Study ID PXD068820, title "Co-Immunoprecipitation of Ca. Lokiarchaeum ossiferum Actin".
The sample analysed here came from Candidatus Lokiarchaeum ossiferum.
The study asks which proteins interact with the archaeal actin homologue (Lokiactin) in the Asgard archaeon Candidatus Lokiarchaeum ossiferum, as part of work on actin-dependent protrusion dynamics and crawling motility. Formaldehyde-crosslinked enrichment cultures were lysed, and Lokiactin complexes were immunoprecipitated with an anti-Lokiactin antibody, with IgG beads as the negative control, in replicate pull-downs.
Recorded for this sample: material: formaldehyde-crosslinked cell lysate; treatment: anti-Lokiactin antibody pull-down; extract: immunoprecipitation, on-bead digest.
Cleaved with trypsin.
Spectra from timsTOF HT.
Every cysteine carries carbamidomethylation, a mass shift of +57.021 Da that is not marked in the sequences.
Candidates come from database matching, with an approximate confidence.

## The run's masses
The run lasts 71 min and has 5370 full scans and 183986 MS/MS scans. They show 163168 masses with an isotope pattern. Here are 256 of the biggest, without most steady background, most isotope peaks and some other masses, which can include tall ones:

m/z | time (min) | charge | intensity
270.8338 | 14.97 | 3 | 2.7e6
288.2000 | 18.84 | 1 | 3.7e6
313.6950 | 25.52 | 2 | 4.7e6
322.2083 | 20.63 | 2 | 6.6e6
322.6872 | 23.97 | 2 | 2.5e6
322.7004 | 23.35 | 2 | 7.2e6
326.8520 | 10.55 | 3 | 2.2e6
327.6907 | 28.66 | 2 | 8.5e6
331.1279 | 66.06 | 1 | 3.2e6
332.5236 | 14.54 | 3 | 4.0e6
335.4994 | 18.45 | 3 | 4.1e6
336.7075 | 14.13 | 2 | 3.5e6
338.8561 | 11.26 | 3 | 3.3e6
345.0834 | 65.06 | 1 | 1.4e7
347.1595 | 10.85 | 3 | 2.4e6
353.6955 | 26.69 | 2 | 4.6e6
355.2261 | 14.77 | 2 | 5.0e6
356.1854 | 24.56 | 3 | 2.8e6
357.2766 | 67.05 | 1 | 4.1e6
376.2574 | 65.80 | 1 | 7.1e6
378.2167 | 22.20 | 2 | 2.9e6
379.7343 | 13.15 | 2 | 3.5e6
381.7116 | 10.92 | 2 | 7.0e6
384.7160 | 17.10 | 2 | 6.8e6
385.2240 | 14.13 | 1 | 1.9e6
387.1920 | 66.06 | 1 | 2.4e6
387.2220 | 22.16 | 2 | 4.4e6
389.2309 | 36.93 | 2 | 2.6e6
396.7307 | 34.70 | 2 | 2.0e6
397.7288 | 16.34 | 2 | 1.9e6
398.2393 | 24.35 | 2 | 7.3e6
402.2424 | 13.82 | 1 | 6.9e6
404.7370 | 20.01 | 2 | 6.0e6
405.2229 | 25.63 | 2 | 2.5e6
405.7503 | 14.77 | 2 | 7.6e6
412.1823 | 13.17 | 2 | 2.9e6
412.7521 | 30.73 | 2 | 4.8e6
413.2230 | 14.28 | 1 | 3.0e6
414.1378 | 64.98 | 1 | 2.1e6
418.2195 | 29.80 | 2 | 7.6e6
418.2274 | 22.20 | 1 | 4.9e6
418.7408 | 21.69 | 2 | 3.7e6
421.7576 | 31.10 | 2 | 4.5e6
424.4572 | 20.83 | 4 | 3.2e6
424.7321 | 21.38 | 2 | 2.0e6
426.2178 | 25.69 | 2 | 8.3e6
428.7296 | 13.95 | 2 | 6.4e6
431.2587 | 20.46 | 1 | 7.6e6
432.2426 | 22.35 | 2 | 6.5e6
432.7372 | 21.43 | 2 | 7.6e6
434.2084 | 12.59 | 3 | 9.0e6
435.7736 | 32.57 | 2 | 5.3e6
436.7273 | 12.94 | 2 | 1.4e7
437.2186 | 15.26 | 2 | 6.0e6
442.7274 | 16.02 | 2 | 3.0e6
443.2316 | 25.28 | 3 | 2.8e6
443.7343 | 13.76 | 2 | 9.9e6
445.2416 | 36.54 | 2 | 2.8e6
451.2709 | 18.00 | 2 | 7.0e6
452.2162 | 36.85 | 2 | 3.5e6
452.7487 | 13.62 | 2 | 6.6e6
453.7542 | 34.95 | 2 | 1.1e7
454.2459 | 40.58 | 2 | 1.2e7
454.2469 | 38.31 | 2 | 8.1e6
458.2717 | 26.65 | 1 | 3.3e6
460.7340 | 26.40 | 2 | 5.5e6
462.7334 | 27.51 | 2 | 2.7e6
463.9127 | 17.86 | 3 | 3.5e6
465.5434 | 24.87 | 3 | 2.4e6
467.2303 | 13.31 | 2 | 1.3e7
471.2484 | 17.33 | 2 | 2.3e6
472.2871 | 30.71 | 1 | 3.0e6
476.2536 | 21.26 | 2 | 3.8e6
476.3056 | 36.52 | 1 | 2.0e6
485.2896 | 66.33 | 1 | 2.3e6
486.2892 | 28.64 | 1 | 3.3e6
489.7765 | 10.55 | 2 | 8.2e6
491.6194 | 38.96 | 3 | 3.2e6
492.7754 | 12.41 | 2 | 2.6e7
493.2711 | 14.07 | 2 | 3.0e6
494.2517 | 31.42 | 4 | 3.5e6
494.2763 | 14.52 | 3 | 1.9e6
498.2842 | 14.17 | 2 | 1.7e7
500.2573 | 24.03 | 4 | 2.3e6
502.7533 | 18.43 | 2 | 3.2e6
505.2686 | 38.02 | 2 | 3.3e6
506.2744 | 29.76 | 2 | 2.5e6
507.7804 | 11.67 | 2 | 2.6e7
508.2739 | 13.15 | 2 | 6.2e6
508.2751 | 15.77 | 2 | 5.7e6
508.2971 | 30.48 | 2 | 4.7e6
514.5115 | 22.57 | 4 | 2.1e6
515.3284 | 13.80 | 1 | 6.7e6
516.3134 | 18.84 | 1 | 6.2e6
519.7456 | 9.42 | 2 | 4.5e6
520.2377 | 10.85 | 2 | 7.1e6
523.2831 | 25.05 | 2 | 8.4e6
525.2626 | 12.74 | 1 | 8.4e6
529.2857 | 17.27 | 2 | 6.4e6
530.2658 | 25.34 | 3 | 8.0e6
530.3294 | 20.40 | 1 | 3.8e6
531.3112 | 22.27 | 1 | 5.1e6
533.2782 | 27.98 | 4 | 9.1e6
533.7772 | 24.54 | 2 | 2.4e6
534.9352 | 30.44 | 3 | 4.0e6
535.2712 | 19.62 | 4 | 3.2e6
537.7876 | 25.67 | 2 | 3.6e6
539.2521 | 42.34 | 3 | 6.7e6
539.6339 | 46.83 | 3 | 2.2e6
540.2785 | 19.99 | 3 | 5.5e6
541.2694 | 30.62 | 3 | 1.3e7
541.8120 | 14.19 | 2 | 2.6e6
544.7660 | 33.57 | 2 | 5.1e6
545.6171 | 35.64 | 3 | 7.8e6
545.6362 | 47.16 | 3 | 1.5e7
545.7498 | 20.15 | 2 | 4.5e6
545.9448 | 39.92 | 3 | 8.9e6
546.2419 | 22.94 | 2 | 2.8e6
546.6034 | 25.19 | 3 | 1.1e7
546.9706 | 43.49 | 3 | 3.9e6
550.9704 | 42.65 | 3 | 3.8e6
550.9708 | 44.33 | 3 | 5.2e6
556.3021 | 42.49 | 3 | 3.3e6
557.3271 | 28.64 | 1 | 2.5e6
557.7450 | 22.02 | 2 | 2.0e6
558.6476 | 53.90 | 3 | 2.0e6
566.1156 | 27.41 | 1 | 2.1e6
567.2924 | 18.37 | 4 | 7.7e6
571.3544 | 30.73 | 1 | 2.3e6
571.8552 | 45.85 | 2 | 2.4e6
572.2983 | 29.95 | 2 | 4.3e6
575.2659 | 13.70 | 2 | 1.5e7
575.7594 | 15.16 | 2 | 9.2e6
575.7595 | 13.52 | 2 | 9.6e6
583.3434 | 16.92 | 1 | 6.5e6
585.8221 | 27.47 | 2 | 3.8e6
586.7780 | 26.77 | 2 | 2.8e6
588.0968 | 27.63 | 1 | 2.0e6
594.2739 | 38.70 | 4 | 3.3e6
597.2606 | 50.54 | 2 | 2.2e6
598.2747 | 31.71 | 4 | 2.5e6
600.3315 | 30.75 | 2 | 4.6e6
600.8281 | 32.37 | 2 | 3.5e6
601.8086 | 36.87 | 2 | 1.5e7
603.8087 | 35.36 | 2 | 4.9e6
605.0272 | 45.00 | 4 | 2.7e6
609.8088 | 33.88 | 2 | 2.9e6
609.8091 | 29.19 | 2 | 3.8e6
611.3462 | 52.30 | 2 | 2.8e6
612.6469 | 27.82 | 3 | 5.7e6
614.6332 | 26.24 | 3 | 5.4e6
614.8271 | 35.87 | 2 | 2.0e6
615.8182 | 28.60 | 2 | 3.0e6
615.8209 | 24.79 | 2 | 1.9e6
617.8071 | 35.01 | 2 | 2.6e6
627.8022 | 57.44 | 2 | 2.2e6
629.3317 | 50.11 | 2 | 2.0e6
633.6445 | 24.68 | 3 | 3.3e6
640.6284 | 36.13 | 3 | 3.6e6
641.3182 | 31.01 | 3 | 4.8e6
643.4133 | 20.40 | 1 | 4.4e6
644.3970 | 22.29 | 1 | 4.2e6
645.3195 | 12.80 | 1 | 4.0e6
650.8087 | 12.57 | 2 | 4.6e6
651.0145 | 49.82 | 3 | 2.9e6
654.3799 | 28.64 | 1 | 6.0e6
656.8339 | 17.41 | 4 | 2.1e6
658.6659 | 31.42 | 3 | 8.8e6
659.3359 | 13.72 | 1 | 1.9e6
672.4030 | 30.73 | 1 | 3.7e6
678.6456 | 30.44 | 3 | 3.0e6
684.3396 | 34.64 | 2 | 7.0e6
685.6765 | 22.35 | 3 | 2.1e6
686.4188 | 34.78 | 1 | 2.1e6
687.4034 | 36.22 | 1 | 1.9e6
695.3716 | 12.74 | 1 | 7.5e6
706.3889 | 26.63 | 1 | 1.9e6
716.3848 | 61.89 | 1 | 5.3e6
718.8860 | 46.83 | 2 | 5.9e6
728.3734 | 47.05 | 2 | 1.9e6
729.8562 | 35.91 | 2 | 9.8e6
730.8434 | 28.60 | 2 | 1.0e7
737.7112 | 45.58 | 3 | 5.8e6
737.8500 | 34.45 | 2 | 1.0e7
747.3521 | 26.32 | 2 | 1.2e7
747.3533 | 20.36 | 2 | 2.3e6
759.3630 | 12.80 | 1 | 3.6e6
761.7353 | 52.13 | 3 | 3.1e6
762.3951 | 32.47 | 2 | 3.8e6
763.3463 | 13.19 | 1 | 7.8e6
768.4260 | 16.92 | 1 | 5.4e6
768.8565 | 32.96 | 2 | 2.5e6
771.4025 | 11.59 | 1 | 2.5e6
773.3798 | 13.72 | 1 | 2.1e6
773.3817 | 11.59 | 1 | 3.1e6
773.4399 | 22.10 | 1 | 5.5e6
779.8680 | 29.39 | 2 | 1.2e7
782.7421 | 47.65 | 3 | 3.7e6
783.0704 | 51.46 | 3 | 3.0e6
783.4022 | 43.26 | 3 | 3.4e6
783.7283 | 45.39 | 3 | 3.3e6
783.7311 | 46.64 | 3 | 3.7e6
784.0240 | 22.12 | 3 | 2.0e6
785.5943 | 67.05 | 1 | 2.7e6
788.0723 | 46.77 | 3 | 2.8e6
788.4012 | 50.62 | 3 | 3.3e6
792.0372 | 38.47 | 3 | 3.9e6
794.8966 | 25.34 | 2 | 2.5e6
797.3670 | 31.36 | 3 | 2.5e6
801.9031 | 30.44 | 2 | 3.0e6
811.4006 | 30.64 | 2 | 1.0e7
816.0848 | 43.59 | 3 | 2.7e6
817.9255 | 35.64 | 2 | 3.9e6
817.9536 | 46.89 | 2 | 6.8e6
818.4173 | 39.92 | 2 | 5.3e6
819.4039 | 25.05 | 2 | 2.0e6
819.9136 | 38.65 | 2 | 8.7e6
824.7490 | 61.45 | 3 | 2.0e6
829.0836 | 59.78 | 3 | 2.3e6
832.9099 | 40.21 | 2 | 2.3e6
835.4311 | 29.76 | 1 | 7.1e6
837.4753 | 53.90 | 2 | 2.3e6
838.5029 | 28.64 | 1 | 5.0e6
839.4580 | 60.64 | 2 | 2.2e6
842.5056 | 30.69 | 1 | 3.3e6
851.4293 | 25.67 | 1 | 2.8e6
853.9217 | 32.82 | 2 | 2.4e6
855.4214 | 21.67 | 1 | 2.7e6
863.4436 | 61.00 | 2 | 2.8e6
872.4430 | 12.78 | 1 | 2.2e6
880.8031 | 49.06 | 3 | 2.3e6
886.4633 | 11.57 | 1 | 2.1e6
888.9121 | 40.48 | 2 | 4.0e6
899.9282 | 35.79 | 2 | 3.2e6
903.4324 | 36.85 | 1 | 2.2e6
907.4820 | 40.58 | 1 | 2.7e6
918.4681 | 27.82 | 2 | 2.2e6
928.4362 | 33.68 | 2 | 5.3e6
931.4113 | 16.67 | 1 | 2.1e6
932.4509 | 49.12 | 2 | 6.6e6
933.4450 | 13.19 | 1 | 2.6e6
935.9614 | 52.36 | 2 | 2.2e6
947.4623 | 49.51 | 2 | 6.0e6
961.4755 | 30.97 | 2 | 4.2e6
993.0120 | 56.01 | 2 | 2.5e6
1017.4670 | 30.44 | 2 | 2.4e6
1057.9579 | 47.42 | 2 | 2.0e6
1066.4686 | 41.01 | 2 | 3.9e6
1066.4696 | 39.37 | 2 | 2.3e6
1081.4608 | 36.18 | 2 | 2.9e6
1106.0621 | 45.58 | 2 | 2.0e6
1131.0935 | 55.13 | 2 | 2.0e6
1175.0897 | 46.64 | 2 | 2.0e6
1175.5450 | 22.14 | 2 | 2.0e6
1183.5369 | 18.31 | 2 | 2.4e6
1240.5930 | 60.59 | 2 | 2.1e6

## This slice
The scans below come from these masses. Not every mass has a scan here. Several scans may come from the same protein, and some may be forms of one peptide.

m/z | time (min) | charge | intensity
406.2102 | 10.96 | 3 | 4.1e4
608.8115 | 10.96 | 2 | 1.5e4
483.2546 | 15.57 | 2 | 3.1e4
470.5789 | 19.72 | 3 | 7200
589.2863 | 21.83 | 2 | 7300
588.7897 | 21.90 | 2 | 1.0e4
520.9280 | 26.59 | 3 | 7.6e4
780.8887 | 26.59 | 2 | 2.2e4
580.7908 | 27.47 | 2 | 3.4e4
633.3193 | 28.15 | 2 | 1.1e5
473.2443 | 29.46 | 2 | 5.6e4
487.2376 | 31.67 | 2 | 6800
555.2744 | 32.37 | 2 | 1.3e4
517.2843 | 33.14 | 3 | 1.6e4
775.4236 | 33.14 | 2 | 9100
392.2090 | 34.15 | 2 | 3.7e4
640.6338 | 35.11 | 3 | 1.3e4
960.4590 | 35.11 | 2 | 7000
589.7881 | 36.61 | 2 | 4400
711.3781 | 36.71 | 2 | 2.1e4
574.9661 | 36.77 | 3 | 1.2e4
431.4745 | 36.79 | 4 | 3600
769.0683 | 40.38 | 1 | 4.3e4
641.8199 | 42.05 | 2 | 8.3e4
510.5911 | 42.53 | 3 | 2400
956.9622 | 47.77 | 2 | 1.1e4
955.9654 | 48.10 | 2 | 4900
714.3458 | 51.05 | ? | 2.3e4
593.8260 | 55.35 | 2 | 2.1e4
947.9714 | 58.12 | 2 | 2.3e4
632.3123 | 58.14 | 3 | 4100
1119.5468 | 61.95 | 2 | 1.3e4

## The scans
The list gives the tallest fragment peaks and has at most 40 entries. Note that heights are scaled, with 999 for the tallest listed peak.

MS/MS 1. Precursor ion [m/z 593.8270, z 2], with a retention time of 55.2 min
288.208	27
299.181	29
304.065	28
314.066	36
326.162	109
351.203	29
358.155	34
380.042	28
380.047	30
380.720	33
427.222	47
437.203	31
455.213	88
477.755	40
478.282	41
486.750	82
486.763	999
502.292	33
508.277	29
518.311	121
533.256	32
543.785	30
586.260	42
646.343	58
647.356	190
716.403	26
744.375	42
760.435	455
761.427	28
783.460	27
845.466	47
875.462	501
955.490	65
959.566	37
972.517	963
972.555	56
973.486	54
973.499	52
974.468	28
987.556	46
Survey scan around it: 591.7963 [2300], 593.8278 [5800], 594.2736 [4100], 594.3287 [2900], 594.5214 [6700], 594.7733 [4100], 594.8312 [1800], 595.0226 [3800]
Likeliest peptide: TIPDLEMVLR, 0.99
From: Potassium-transporting ATPase ATP-binding subunit (NEF87_001576, A0ABY6HPD0)
Marked peaks:
y2	288.208
y6++	380.720
b4	427.222
internal PDLE	455.213
y8-H2O++	477.755
y8++	486.763
y4	518.311
y5	647.356
y6	760.435
y7	875.462
y8-NH3	955.490
y8	972.517

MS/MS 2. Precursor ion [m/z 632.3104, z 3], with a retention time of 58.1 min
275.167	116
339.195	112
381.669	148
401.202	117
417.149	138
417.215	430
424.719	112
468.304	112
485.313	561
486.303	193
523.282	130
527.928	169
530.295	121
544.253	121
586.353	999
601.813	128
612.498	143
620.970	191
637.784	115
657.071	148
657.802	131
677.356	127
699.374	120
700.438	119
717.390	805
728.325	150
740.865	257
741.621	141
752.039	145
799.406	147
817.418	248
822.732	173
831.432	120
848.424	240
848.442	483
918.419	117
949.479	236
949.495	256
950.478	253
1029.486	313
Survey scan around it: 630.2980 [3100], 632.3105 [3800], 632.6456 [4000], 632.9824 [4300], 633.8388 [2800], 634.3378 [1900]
Likeliest peptide: IATMISEAETMMTPLQK, 0.99
From: Potassium-transporting ATPase ATP-binding subunit (NEF87_001576, A0ABY6HPD0)
Marked peaks:
y2	275.167
internal ISEA	401.202
b4	417.215
y7++	424.719
y4	485.313
b5	530.295
y5	586.353
y6-H2O	699.374
y6	717.390
b8-H2O	799.406
b8	817.418
y7	848.442
y8	949.479
y8 iso1	950.478
b10-H2O	1029.486

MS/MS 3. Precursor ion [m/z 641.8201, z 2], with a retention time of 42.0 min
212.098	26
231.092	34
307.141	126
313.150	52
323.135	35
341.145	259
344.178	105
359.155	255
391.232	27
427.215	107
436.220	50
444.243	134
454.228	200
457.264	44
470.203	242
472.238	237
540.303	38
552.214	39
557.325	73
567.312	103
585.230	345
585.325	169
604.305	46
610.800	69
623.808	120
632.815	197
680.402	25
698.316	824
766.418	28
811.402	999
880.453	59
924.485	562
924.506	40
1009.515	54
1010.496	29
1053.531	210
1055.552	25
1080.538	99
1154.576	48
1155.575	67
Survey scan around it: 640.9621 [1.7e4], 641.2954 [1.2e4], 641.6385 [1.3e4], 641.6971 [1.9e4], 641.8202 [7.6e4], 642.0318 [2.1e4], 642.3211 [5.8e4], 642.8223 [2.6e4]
Likeliest peptide: GATEIILDYCK, 0.99
From: Potassium-transporting ATPase ATP-binding subunit (NEF87_001576, A0ABY6HPD0)
Marked peaks:
y2	307.141
b4-H2O	341.145
internal TEI	344.178
b4	359.155
a5	444.243
b5-H2O	454.228
internal TEII	457.264
y3	470.203
b5	472.238
internal LDYC	552.214
a6	557.325
b6-H2O	567.312
y4	585.230
b6	585.325
y10-H2O++	604.305
precursor-H2O++	632.815
b7-H2O	680.402
y5	698.316
y6	811.402
y7	924.485
y8	1053.531
y9	1154.576
y9 iso1	1155.575

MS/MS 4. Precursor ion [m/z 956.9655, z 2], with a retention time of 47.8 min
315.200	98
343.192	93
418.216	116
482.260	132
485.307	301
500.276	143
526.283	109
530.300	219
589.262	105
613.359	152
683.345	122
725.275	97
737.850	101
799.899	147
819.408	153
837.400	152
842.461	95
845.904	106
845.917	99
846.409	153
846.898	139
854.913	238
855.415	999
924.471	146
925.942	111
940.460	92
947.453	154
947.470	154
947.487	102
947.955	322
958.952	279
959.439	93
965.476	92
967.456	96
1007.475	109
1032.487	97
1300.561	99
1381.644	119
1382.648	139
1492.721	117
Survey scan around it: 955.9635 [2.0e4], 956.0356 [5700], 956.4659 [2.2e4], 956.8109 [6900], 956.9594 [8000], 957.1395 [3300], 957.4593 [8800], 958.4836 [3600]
Likeliest peptide: IATMISEAETM[Oxidation]MTPLQK picked at isotope +2, 0.35 or IATMISEAETMM[Oxidation]TPLQK picked at isotope +2, 0.25
From: Potassium-transporting ATPase ATP-binding subunit (NEF87_001576, A0ABY6HPD0), if the peptide is right
Marked peaks, assuming the first:
y4	485.307
b5	530.300
y7-H2O	846.409
y15-H2O++	854.913
y15-H2O++ iso1	855.415
precursor-NH3++	947.453
y8-H2O	947.470
precursor-NH3++ iso1	947.955
y8	965.476
y12	1381.644
y12 iso1	1382.648

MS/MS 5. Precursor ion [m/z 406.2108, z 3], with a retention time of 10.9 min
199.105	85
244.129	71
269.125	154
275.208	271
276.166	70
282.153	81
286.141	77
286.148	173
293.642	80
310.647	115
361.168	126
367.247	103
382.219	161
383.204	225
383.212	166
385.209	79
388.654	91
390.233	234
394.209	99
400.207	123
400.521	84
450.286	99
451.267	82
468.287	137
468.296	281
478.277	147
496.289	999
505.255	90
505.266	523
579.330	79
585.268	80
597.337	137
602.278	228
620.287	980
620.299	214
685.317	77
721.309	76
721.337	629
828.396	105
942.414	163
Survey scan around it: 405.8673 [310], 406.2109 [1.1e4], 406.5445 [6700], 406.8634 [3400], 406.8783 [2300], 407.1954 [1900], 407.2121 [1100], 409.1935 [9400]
Likeliest peptide: ERPITDDDKK, 0.99
From: Potassium-transporting ATPase ATP-binding subunit (NEF87_001576, A0ABY6HPD0)
Marked peaks:
y4-H2O++	244.129
b2-NH3	269.125
y2	275.208
b2	286.148
y5++	310.647
y6++	361.168
internal RPI	367.247
b3	383.204
y3	390.233
precursor-H2O+++	400.207
a4	468.296
b4-H2O	478.277
b4	496.289
y4	505.266
b5-H2O	579.330
b5	597.337
y5-H2O	602.278
y5	620.287
y6	721.337
b8	942.414

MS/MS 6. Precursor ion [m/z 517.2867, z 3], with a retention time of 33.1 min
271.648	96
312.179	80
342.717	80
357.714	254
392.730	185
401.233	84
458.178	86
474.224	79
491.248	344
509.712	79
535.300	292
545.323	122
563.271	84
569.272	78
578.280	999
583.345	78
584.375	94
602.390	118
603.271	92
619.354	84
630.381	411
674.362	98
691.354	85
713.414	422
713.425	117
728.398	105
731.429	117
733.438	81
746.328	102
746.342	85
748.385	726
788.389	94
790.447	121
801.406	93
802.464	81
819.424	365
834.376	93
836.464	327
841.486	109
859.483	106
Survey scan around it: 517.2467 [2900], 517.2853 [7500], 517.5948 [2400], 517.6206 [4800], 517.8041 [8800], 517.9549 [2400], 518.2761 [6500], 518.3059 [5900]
Likeliest peptide: KLSTSITAGLSSADAK, 0.90
From: Potassium-transporting ATPase ATP-binding subunit (NEF87_001576, A0ABY6HPD0)
Marked peaks:
b8-H2O++	392.730
y5-NH3	474.224
y5	491.248
y6	578.280
a6	602.390
b6	630.381
y7	691.354
b7-H2O	713.414
b7	731.429
y8	748.385
y9-H2O	801.406
b8	802.464
y9	819.424
b9-H2O	841.486
b9	859.483

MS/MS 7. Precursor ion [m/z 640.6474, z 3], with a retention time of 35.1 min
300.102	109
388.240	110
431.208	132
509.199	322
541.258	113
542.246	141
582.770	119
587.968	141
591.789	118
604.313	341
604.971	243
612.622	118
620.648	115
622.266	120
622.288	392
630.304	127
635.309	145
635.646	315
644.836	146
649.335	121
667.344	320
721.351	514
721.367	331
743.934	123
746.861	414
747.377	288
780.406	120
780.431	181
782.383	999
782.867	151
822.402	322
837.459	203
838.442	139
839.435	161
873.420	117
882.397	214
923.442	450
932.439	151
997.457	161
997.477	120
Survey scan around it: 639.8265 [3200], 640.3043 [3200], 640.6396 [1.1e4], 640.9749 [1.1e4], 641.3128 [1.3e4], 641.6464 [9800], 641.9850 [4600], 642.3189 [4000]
Likeliest peptide: LHSVETLGCTTVICSDK, 0.99
From: Potassium-transporting ATPase ATP-binding subunit (NEF87_001576, A0ABY6HPD0)
Marked peaks:
y4	509.199
y9++	542.246
y5	622.288
b6-H2O	649.335
b6	667.344
y6	721.351
b7	780.431
y14-H2O++	782.867
y7	822.402
b8	837.459
y8	923.442
b9	997.477

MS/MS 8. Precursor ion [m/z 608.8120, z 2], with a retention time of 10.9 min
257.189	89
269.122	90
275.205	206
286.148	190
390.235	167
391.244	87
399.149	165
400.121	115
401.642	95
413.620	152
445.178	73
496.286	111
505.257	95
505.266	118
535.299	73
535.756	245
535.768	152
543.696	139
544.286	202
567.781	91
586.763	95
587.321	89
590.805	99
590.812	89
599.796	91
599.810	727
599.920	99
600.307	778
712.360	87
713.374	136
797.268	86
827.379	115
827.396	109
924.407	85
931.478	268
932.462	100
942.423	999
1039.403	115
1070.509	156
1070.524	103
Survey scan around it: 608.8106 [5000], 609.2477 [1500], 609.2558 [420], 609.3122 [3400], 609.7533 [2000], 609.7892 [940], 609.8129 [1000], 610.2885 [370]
The same neutral mass as scan 5, in a different charge state and at about the same time. The peaks in common include that scan's b2, b4, b8, y2, y3 and y4.
Likeliest peptide: ERPITDDDKK, 0.99
From: Potassium-transporting ATPase ATP-binding subunit (NEF87_001576, A0ABY6HPD0)
Marked peaks:
b2-NH3	269.122
y2	275.205
b2	286.148
y3	390.235
b4	496.286
y4	505.257
b9++	535.756
y9-NH3++	535.768
y9++	544.286
precursor-H2O++	599.810
precursor-NH3++	600.307
b6	712.360
b7	827.396
b8-H2O	924.407
y8	931.478
b8	942.423
b9	1070.509

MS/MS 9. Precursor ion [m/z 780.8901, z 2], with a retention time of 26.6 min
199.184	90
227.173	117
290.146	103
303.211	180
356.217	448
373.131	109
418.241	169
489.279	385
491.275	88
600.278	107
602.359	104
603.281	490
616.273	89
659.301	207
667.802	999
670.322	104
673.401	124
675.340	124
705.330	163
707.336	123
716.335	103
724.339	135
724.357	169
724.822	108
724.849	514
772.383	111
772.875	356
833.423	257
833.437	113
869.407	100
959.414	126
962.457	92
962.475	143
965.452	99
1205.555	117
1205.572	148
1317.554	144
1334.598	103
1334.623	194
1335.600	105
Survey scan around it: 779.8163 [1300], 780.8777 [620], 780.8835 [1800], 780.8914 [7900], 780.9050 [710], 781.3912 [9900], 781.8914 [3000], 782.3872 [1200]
Likeliest peptide: IIENEECALADRK, 0.99
From: Potassium-transporting ATPase ATP-binding subunit (NEF87_001576, A0ABY6HPD0)
Marked peaks:
a2	199.184
b2	227.173
y2	303.211
b3	356.217
y3	418.241
y4	489.279
y5	602.359
y10++	603.281
y11-NH3++	659.301
y11++	667.802
y6	673.401
y12++	724.339
precursor-NH3++	772.383
y7	833.423
b8	959.414
y8	962.475
y10	1205.555
y11-NH3	1317.554
y11	1334.598
y11 iso1	1335.600

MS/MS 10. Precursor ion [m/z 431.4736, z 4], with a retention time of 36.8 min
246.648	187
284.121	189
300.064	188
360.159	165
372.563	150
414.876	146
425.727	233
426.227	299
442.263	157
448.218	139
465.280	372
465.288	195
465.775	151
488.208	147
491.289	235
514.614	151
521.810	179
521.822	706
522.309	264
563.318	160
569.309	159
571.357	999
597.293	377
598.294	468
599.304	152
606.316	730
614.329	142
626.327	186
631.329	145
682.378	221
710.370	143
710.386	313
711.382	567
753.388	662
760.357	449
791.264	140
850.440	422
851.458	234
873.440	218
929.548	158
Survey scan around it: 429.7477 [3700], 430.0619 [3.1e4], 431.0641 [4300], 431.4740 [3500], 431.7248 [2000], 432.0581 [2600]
Likeliest peptide: YPRVDEIPFDSTRK, 0.90
From: Potassium-transporting ATPase ATP-binding subunit (NEF87_001576, A0ABY6HPD0)
Marked peaks:
y7++	425.727
y4	491.289
internal PRVDE	597.293
y5	606.316
b5	631.329
y6	753.388
b6	760.357
y7	850.440
b7	873.440

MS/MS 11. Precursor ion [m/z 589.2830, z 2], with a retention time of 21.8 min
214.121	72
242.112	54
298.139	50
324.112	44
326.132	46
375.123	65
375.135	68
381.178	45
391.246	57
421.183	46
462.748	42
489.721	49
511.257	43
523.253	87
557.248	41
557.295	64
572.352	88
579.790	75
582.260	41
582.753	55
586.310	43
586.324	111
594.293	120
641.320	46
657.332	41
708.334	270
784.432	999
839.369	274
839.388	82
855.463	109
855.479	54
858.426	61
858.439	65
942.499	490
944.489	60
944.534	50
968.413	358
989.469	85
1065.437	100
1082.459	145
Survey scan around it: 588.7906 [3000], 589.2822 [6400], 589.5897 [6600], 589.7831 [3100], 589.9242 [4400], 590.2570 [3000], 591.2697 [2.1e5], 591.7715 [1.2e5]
Likeliest peptide: SM[Oxidation]SAPDAQVVR picked at isotope +1, 0.65
From: Potassium-transporting ATPase ATP-binding subunit (NEF87_001576, A0ABY6HPD0), if the peptide is right
Marked peaks:
b4-H2O	375.135
y9-H2O++	462.748
y5	572.352
precursor-H2O++	579.790
y7	784.432
b9-CH4SO	839.388
y8	855.463
y9	942.499

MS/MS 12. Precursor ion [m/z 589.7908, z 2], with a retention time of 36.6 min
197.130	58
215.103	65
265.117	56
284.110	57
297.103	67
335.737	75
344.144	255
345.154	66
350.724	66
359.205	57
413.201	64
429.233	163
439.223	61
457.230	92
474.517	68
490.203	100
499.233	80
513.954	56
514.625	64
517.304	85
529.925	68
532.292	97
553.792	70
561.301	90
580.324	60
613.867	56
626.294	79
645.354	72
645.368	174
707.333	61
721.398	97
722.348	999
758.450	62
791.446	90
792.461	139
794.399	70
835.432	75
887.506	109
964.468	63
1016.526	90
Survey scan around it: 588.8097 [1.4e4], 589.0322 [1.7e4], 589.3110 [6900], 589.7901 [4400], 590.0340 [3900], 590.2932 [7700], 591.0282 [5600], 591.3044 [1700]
Likeliest peptide: VDEIPFDSTR, 0.90
From: Potassium-transporting ATPase ATP-binding subunit (NEF87_001576, A0ABY6HPD0)
Marked peaks:
b2	215.103
b3	344.144
a4	429.233
b4-H2O	439.223
b4	457.230
y6	722.348
y7	835.432
y8	964.468

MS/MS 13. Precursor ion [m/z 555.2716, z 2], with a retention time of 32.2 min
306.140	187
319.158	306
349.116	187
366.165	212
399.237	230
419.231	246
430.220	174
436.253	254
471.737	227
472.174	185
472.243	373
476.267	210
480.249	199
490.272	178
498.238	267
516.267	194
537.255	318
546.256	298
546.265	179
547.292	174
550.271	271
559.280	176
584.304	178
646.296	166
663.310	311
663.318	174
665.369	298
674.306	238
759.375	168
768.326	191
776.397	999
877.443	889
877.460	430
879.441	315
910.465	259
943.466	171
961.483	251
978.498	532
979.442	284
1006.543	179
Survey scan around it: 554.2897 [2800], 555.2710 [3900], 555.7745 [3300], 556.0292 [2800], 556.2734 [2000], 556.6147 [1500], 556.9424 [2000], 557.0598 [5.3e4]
Likeliest peptide: MTTINMVDGK, 0.99
From: Potassium-transporting ATPase ATP-binding subunit (NEF87_001576, A0ABY6HPD0)
Marked peaks:
y3	319.158
y8-H2O++	430.220
precursor-H2O++	546.265
y6-NH3	646.296
y6	663.310
b6-H2O	674.306
y7-NH3	759.375
y7	776.397
y8	877.443
y9	978.498

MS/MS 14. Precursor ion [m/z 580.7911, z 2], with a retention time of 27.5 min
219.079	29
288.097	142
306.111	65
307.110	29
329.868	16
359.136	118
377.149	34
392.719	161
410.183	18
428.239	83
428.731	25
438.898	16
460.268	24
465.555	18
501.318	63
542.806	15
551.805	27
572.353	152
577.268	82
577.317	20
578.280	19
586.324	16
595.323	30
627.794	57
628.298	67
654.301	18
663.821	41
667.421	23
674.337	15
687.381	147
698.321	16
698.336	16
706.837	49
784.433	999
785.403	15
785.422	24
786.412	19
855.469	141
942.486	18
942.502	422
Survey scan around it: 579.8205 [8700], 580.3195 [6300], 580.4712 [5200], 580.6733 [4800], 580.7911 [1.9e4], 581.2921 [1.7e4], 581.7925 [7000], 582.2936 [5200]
Likeliest peptide: SMSAPDAQVVR, 0.99
From: Potassium-transporting ATPase ATP-binding subunit (NEF87_001576, A0ABY6HPD0)
Marked peaks:
b2	219.079
b3	306.111
b4-H2O	359.136
b4	377.149
y7++	392.719
y8++	428.239
y4	501.318
y5	572.353
y6	687.381
y7	784.433
y8	855.469
y9	942.502

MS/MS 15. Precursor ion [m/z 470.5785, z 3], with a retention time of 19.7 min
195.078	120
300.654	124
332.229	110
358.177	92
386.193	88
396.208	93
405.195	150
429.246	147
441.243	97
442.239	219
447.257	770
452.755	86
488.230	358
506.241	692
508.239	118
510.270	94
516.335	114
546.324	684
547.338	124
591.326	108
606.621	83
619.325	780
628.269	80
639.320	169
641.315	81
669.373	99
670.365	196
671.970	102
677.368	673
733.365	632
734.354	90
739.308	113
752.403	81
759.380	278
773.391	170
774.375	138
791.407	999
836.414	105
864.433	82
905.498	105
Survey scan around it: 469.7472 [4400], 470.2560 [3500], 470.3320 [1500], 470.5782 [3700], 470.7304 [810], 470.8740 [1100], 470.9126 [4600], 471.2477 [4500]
Likeliest peptide: RM[Oxidation]TTINMVDGKK, 0.99
From: Potassium-transporting ATPase ATP-binding subunit (NEF87_001576, A0ABY6HPD0)
Marked peaks:
y3	332.229
b6-H2O++	358.177
y7++	396.208
b3	405.195
y4-H2O	429.246
b4-CH4SO	442.239
y4	447.257
y8++	452.755
b4-H2O	488.230
b4	506.241
y5	546.324
a5	591.326
b5	619.325
b6-CH4SO	669.373
y6	677.368
b6	733.365
y7-H2O	773.391
y7-NH3	774.375
y7	791.407

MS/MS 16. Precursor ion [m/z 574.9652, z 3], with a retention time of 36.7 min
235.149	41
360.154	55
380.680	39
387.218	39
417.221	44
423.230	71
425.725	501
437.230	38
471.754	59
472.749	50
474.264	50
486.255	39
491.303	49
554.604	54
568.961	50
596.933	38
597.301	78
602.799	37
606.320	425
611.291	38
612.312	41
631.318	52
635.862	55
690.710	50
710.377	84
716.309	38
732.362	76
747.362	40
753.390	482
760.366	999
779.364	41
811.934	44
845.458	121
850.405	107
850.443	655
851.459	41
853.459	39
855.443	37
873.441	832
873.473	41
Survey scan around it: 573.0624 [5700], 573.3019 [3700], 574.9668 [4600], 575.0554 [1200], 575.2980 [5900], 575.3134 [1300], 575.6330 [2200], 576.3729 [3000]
The same neutral mass as scan 10, in a different charge state and at about the same time. Shared peaks include that scan's b5, b6, b7, y5, y6, y7 and y7++.
Likeliest peptide: YPRVDEIPFDSTRK, 0.99
From: Potassium-transporting ATPase ATP-binding subunit (NEF87_001576, A0ABY6HPD0)
Marked peaks:
internal PFD	360.154
b6++	380.680
b3	417.221
y7++	425.725
b7++	437.230
y4-NH3	474.264
y4	491.303
precursor-H2O+++	568.961
internal PRVDE	597.301
y5	606.320
b5	631.318
y6	753.390
b6	760.366
a7	845.458
y7	850.443
b7-H2O	855.443
b7	873.441

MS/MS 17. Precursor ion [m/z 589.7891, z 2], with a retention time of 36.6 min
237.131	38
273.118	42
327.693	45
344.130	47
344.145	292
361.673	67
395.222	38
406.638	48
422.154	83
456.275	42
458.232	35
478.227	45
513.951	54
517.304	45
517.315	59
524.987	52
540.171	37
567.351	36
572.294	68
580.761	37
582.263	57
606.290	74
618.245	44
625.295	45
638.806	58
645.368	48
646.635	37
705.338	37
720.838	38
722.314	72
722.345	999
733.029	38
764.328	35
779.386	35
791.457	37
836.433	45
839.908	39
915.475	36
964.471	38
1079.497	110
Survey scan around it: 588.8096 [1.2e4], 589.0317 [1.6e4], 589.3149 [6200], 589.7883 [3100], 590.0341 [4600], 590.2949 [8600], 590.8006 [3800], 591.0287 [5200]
The same precursor as scan 12 and at about the same time. The peaks in common include scan 12's b3, y6 and y8.
Likeliest peptide: VDEIPFDSTR, 0.99
From: Potassium-transporting ATPase ATP-binding subunit (NEF87_001576, A0ABY6HPD0)
Marked peaks:
b3	344.145
y6++	361.673
y4	478.227
y5	625.295
y6	722.345
y8	964.471
y9	1079.497

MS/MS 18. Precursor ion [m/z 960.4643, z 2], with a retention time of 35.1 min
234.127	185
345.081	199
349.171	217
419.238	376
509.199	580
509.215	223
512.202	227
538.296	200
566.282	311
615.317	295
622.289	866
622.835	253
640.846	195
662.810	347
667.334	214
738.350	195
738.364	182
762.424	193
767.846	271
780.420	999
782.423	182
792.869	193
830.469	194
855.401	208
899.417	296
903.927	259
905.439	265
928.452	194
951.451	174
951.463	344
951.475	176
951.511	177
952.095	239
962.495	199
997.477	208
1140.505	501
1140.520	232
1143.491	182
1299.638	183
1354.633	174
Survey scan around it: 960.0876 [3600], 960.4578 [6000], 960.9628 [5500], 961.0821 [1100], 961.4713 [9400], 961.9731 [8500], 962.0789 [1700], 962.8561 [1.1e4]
Same neutral mass as scan 7, at another charge and at about the same time. Recurring here: that scan's b6, b7, b9, y4 and y5.
Likeliest peptide: LHSVETLGCTTVICSDK, 0.99
From: Potassium-transporting ATPase ATP-binding subunit (NEF87_001576, A0ABY6HPD0)
Marked peaks:
y3	349.171
b4-H2O	419.238
y4	509.199
a5	538.296
b5	566.282
y5	622.289
b6	667.334
b7-H2O	762.424
b7	780.420
y16++	903.927
y8-H2O	905.439
precursor-H2O++	951.463
b9	997.477
y10	1140.505
y12	1354.633

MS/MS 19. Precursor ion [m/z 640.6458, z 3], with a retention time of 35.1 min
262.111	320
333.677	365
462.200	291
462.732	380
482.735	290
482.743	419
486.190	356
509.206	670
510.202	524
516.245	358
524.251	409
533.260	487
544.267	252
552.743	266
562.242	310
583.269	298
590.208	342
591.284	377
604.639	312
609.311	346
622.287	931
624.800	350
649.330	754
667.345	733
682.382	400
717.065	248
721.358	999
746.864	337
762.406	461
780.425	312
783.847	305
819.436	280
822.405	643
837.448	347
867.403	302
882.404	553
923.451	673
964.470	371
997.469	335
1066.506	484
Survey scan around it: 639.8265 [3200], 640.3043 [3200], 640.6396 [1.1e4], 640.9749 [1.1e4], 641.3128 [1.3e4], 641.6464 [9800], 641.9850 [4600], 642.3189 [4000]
Same neutral mass as scan 18, in a different charge state and at about the same time. The peaks in common include scan 18's b6, b7, b9, y4 and y5.
Likeliest peptide: LHSVETLGCTTVICSDK, 0.99
From: Potassium-transporting ATPase ATP-binding subunit (NEF87_001576, A0ABY6HPD0)
Marked peaks:
internal CTTV	462.200
y4	509.206
y10-NH3++	562.242
b11-H2O++	591.284
y5	622.287
b6-H2O	649.330
b6	667.345
y6	721.358
b7	780.425
b8-H2O	819.436
y7	822.405
b8	837.448
y8	923.451
b9	997.469

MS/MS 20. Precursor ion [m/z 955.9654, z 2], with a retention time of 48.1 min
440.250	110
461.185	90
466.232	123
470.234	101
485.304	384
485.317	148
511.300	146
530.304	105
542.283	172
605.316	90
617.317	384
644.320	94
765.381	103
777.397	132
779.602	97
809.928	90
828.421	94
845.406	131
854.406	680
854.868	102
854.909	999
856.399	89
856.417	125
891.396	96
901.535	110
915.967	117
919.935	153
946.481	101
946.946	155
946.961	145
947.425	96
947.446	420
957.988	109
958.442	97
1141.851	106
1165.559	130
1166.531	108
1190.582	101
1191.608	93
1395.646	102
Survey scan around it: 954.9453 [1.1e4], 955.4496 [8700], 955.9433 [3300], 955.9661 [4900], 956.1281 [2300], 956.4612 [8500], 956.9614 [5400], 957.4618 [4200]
Likeliest peptide: IATMISEAETM[Oxidation]MTPLQK, 0.35 or IATMISEAETMM[Oxidation]TPLQK, 0.25
From: Potassium-transporting ATPase ATP-binding subunit (NEF87_001576, A0ABY6HPD0), if the peptide is right
Marked peaks, assuming the first:
internal TPLQ	440.250
y4	485.304
b5	530.304
y15-H2O++	854.909
precursor-H2O++	946.961
precursor-NH3++	947.446
y10	1165.559

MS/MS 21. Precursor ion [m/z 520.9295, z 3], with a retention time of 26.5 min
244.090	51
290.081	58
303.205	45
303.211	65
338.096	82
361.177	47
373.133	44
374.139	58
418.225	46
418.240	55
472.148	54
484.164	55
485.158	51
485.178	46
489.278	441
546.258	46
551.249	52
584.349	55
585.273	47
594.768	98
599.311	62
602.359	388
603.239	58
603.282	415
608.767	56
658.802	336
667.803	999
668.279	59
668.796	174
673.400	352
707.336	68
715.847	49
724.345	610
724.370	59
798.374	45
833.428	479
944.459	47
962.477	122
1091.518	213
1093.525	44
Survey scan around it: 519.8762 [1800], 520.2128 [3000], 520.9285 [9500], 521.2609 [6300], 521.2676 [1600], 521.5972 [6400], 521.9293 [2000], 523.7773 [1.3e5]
Same neutral mass as scan 9, in a different charge state and at about the same time. Shared peaks include that scan's y4, y5, y6, y7, y8, y10++, y11++ and y12++.
Likeliest peptide: IIENEECALADRK, 0.99
From: Potassium-transporting ATPase ATP-binding subunit (NEF87_001576, A0ABY6HPD0)
Marked peaks:
internal EN	244.090
internal EC	290.081
y2	303.211
internal ENE	373.133
y3	418.240
y4	489.278
y9++	546.258
y5-H2O	584.349
y10-NH3++	594.768
b5	599.311
y5	602.359
y10++	603.282
y11-H2O++	658.802
y11++	667.803
y6	673.400
y12++	724.345
y7	833.428
y8-H2O	944.459
y8	962.477
y9	1091.518

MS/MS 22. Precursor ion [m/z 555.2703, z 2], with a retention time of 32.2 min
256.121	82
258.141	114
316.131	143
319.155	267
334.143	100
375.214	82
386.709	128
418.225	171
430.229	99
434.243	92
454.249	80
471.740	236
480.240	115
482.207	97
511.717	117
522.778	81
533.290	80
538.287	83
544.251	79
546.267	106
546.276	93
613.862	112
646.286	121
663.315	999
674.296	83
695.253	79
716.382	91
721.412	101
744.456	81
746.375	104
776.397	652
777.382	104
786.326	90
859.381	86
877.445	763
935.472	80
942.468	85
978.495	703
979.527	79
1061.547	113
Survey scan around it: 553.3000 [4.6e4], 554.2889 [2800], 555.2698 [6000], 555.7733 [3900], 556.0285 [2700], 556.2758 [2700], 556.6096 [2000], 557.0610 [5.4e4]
Same precursor as scan 13 and at about the same time. Shared peaks include that scan's y3, y6, y7, y8 and y9.
Likeliest peptide: MTTINMVDGK, 0.99
From: Potassium-transporting ATPase ATP-binding subunit (NEF87_001576, A0ABY6HPD0)
Marked peaks:
b3-H2O	316.131
y3	319.155
b3	334.143
y4	418.225
y8-H2O++	430.229
b5-NH3	544.251
precursor-H2O++	546.267
y6-NH3	646.286
y6	663.315
b6-H2O	674.296
y7	776.397
y8	877.445
y9	978.495

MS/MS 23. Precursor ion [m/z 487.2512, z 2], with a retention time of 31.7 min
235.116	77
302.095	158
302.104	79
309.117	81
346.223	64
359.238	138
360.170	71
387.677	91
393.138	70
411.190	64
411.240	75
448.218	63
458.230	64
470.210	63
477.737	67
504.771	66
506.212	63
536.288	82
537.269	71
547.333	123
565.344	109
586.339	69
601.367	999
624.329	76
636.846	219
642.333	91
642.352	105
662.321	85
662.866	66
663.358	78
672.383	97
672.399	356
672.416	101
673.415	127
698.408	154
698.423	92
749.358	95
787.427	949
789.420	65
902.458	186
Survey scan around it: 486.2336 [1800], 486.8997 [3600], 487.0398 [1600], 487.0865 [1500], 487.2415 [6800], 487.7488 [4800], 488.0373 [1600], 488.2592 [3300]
Likeliest peptide: ADDAIEALR, 0.99
From: Potassium-transporting ATPase ATP-binding subunit (NEF87_001576, A0ABY6HPD0)
Marked peaks:
b3	302.095
y3	359.238
y5	601.367
y6	672.399
y7	787.427
y8	902.458

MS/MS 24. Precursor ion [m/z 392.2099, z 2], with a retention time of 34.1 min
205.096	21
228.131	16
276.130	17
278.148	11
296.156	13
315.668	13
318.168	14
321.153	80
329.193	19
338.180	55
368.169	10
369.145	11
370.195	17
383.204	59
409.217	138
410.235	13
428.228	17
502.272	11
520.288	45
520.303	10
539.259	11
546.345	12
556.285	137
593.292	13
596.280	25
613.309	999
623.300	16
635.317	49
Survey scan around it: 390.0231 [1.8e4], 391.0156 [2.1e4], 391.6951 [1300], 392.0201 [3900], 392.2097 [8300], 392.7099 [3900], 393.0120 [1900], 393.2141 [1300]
Likeliest peptide: GLGFAYR, 0.99
From: Potassium-transporting ATPase ATP-binding subunit (NEF87_001576, A0ABY6HPD0)
Marked peaks:
internal GF	205.096
b3	228.131
internal GFA	276.130
y2-NH3	321.153
y2	338.180
precursor-H2O++	383.204
y3	409.217
b5-H2O	428.228
y4-NH3	539.259
y4	556.285
y5-NH3	596.280
y5	613.309

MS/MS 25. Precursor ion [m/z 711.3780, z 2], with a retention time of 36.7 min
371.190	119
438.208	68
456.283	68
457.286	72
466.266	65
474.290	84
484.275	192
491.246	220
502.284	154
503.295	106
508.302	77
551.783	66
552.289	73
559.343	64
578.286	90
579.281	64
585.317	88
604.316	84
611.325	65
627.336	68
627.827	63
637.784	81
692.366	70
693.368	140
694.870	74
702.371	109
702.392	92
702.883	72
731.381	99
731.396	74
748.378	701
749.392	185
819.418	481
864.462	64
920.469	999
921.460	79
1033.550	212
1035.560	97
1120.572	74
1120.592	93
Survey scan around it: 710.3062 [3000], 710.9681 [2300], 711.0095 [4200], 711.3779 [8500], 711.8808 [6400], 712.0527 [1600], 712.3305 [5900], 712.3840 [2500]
Against scan 6, the neutral mass is about 128.10 Da lighter. Shared peaks include scan 6's y5, y6, y8 and y9. Moved by the same mass: that scan's b6 to 502.284 (b5 here), b9 to 731.396 (b8 here).
Likeliest peptide: LSTSITAGLSSADAK, 0.99
From: Potassium-transporting ATPase ATP-binding subunit (NEF87_001576, A0ABY6HPD0)
Marked peaks:
b4-H2O	371.190
a5	474.290
b5-H2O	484.275
y5	491.246
b5	502.284
y12-H2O++	551.783
y12-NH3++	552.289
y6	578.286
b6-H2O	585.317
y13++	611.325
precursor-H2O++	702.371
b8	731.396
y8	748.378
y9	819.418
y10	920.469
y11	1033.550
y12	1120.592

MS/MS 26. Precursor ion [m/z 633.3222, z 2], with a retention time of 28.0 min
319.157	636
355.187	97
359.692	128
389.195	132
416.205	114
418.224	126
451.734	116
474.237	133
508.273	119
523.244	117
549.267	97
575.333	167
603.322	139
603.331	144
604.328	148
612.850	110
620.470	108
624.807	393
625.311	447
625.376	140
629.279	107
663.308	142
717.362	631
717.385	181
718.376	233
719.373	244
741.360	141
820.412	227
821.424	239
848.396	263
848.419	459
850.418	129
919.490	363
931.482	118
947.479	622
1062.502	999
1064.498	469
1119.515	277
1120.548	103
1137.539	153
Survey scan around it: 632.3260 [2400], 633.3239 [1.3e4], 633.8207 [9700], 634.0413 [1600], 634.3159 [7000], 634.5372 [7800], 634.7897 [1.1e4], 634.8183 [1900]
Against scan 22, the neutral mass is about 156.10 Da heavier. Shared peaks include that scan's y3, y4 and y6.
Likeliest peptide: RMTTINMVDGK, 0.99
From: Potassium-transporting ATPase ATP-binding subunit (NEF87_001576, A0ABY6HPD0)
Marked peaks:
y3	319.157
b3	389.195
y4	418.224
b8++	474.237
b9-NH3++	523.244
y5	549.267
a5	575.333
b5	603.331
precursor-NH3++	624.807
precursor-NH3++ iso1	625.311
y6	663.308
b6	717.362
a7	820.412
b7	848.419
b8	947.479
b9	1062.502
b10	1119.515

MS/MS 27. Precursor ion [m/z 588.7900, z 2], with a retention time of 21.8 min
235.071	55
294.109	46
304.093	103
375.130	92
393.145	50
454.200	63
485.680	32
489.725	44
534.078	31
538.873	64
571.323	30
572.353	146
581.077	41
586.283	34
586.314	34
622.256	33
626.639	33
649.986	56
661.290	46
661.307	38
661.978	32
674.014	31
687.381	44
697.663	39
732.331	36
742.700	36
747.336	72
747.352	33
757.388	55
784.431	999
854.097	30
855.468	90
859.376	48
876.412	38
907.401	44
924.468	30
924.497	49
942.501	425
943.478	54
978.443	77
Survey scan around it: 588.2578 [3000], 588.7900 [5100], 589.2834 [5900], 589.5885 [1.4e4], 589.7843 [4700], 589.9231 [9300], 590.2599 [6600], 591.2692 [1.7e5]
Against scan 14, the neutral mass is about 16.00 Da heavier. Recurring here: scan 14's y5, y6, y7, y8 and y9. Moved by the same mass: that scan's b4 to 393.145.
Likeliest peptide: SM[Oxidation]SAPDAQVVR, 0.99
From: Potassium-transporting ATPase ATP-binding subunit (NEF87_001576, A0ABY6HPD0)
Marked peaks:
a3	294.109
b3-H2O	304.093
b4-H2O	375.130
b4	393.145
y5	572.353
y6	687.381
y7	784.431
y8	855.468
y9-H2O	924.497
y9	942.501

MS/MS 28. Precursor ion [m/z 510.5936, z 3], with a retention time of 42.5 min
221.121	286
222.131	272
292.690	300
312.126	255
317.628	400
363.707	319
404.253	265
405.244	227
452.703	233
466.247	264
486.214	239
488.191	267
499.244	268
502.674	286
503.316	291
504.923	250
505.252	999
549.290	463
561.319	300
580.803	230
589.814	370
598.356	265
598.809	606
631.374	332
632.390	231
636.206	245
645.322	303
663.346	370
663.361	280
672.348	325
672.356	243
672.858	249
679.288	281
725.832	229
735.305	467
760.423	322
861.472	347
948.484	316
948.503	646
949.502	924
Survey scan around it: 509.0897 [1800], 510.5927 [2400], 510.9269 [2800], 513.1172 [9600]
Likeliest peptide: WFTFSTEQVEKK, 0.99
From: Potassium-transporting ATPase ATP-binding subunit (NEF87_001576, A0ABY6HPD0)
Marked peaks:
y3	404.253
y8-NH3++	466.247
y4	503.316
precursor-NH3+++	504.923
y10-H2O++	589.814
y10++	598.809
y5	631.374
y11-H2O++	663.346
y11++	672.348
y6	760.423
y7	861.472
y8	948.503

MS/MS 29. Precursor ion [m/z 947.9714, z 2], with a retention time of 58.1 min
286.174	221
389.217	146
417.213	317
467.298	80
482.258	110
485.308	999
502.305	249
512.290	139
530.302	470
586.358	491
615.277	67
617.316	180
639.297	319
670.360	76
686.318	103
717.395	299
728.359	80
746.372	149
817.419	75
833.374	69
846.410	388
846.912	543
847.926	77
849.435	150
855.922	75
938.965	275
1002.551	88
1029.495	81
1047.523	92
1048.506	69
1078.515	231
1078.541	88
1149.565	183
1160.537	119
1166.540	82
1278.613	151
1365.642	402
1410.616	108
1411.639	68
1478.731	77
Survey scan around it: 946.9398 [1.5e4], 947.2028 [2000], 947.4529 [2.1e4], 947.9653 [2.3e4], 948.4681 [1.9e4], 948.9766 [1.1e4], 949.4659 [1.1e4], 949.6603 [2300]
The same neutral mass as scan 2, in a different charge state and at about the same time. Recurring here: that scan's b4, b5, b8, y4, y5 and y6.
Likeliest peptide: IATMISEAETMMTPLQK, 0.99
From: Potassium-transporting ATPase ATP-binding subunit (NEF87_001576, A0ABY6HPD0)
Marked peaks:
b3	286.174
b4	417.213
y4-H2O	467.298
y4	485.308
a5	502.305
b5-H2O	512.290
b5	530.302
y5	586.358
y6	717.395
b7-H2O	728.359
b7	746.372
b8	817.419
y15-H2O++	846.912
y15++	855.922
precursor-H2O++	938.965
b10-H2O	1029.495
b10	1047.523
y9	1078.515
y10	1149.565
b11-H2O	1160.537
y11	1278.613
y12	1365.642
b13	1410.616
y13	1478.731

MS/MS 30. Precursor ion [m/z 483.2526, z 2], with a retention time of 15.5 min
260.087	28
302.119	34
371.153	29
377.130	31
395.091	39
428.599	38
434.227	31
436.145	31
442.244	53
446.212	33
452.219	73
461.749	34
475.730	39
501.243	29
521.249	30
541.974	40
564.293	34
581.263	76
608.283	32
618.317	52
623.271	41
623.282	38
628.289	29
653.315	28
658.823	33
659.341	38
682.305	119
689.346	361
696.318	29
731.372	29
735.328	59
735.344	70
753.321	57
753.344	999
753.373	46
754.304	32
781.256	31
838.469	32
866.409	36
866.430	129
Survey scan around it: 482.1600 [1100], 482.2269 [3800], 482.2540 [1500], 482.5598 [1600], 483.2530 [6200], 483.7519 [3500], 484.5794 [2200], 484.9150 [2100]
Likeliest peptide: VIATETGM[Oxidation]K, 0.99
From: Potassium-transporting ATPase ATP-binding subunit (NEF87_001576, A0ABY6HPD0)
Marked peaks:
y4	452.219
y5	581.263
y6	682.305
y7-CH4SO	689.346
y7-H2O	735.328
y7	753.344
y8	866.430

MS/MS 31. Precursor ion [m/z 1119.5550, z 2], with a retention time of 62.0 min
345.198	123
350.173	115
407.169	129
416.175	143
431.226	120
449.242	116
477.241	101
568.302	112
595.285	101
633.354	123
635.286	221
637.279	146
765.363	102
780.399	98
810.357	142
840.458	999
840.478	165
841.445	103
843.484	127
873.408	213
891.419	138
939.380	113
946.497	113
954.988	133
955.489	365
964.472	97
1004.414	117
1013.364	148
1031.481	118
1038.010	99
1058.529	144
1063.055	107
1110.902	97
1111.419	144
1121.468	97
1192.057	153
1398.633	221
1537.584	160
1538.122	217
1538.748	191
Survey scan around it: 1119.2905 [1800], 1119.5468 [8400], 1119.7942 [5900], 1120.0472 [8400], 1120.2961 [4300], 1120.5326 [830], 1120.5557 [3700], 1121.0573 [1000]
Likeliest peptide: DLTFVGMQFMIDPPRDEVK, 0.60
From: Potassium-transporting ATPase ATP-binding subunit (NEF87_001576, A0ABY6HPD0), if the peptide is right
Marked peaks:
a4	449.242
b4	477.241
internal PPRDE	595.285
y7	840.458
y16++	954.988
y8	955.489
b18-NH3++	1038.010
b12	1398.633

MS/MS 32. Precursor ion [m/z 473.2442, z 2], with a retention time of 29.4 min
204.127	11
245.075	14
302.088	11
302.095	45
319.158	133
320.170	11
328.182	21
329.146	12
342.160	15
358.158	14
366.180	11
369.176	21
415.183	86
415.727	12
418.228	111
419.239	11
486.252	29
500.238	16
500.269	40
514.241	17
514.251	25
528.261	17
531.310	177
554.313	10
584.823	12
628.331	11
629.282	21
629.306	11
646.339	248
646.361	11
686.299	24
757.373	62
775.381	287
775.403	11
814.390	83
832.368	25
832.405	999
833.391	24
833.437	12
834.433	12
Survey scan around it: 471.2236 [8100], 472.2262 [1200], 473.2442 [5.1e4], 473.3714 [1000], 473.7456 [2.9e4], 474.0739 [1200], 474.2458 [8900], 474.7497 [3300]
Likeliest peptide: LGEDLVDGK, 0.99
From: Potassium-transporting ATPase ATP-binding subunit (NEF87_001576, A0ABY6HPD0)
Marked peaks:
internal ED	245.075
internal GED	302.095
y3	319.158
internal EDL	358.158
b4	415.183
y4	418.228
a5	500.269
b5	528.261
y5	531.310
y6-H2O	628.331
y6-NH3	629.306
y6	646.339
y7-H2O	757.373
y7	775.381
y8-H2O	814.390
y8	832.405

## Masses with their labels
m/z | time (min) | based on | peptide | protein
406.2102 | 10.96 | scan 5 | ERPITDDDKK | Potassium-transporting ATPase ATP-binding subunit (A0ABY6HPD0)
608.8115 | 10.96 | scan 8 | ERPITDDDKK | Potassium-transporting ATPase ATP-binding subunit (A0ABY6HPD0)
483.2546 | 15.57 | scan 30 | VIATETGM[Oxidation]K | Potassium-transporting ATPase ATP-binding subunit (A0ABY6HPD0)
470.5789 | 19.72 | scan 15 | RM[Oxidation]TTINMVDGKK | Potassium-transporting ATPase ATP-binding subunit (A0ABY6HPD0)
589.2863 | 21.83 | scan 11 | SM[Oxidation]SAPDAQVVR picked at isotope +1 (uncertain) | Potassium-transporting ATPase ATP-binding subunit (A0ABY6HPD0), if the peptide is right
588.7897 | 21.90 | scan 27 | SM[Oxidation]SAPDAQVVR | Potassium-transporting ATPase ATP-binding subunit (A0ABY6HPD0)
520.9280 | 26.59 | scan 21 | IIENEECALADRK | Potassium-transporting ATPase ATP-binding subunit (A0ABY6HPD0)
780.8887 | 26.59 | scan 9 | IIENEECALADRK | Potassium-transporting ATPase ATP-binding subunit (A0ABY6HPD0)
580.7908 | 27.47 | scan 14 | SMSAPDAQVVR | Potassium-transporting ATPase ATP-binding subunit (A0ABY6HPD0)
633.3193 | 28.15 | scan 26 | RMTTINMVDGK | Potassium-transporting ATPase ATP-binding subunit (A0ABY6HPD0)
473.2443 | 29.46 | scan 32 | LGEDLVDGK | Potassium-transporting ATPase ATP-binding subunit (A0ABY6HPD0)
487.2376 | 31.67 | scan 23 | ADDAIEALR | Potassium-transporting ATPase ATP-binding subunit (A0ABY6HPD0)
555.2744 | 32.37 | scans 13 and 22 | MTTINMVDGK | Potassium-transporting ATPase ATP-binding subunit (A0ABY6HPD0)
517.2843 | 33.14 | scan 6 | KLSTSITAGLSSADAK | Potassium-transporting ATPase ATP-binding subunit (A0ABY6HPD0)
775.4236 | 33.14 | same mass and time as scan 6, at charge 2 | KLSTSITAGLSSADAK | Potassium-transporting ATPase ATP-binding subunit (A0ABY6HPD0)
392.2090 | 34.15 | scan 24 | GLGFAYR | Potassium-transporting ATPase ATP-binding subunit (A0ABY6HPD0)
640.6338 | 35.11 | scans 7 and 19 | LHSVETLGCTTVICSDK | Potassium-transporting ATPase ATP-binding subunit (A0ABY6HPD0)
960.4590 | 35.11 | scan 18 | LHSVETLGCTTVICSDK | Potassium-transporting ATPase ATP-binding subunit (A0ABY6HPD0)
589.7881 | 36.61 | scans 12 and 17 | VDEIPFDSTR | Potassium-transporting ATPase ATP-binding subunit (A0ABY6HPD0)
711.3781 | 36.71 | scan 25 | LSTSITAGLSSADAK | Potassium-transporting ATPase ATP-binding subunit (A0ABY6HPD0)
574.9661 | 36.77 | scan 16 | YPRVDEIPFDSTRK | Potassium-transporting ATPase ATP-binding subunit (A0ABY6HPD0)
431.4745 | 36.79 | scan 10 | YPRVDEIPFDSTRK | Potassium-transporting ATPase ATP-binding subunit (A0ABY6HPD0)
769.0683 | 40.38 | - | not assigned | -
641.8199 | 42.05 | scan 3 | GATEIILDYCK | Potassium-transporting ATPase ATP-binding subunit (A0ABY6HPD0)
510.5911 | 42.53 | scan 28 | WFTFSTEQVEKK | Potassium-transporting ATPase ATP-binding subunit (A0ABY6HPD0)
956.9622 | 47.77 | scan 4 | IATMISEAETM[Oxidation]MTPLQK picked at isotope +2 (only a guess) | Potassium-transporting ATPase ATP-binding subunit (A0ABY6HPD0), if the peptide is right
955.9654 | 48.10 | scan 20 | IATMISEAETM[Oxidation]MTPLQK (only a guess) | Potassium-transporting ATPase ATP-binding subunit (A0ABY6HPD0), if the peptide is right
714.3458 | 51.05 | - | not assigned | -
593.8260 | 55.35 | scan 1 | TIPDLEMVLR | Potassium-transporting ATPase ATP-binding subunit (A0ABY6HPD0)
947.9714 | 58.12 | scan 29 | IATMISEAETMMTPLQK | Potassium-transporting ATPase ATP-binding subunit (A0ABY6HPD0)
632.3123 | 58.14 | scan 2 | IATMISEAETMMTPLQK | Potassium-transporting ATPase ATP-binding subunit (A0ABY6HPD0)
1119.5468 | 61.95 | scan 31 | DLTFVGMQFMIDPPRDEVK (uncertain) | Potassium-transporting ATPase ATP-binding subunit (A0ABY6HPD0), if the peptide is right

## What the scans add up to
- Scans 1, 2, 3, 5, 6, 7, 8, 9, 10, 12, 13, 14, 15, 16, 17, 18, 19, 21, 22, 23, 24, 25, 26, 27, 28, 29, 30 and 32: 19 peptides of Potassium-transporting ATPase ATP-binding subunit (NEF87_001576, A0ABY6HPD0). These scans cover residues 14-40, 123-142, 200-212, 228-236, 242-258, 345-361, 397-415, 460-485, 491-501, 509-518 and 534-540 of its 961 residues. Scans 4, 11, 20 and 31 may belong here too.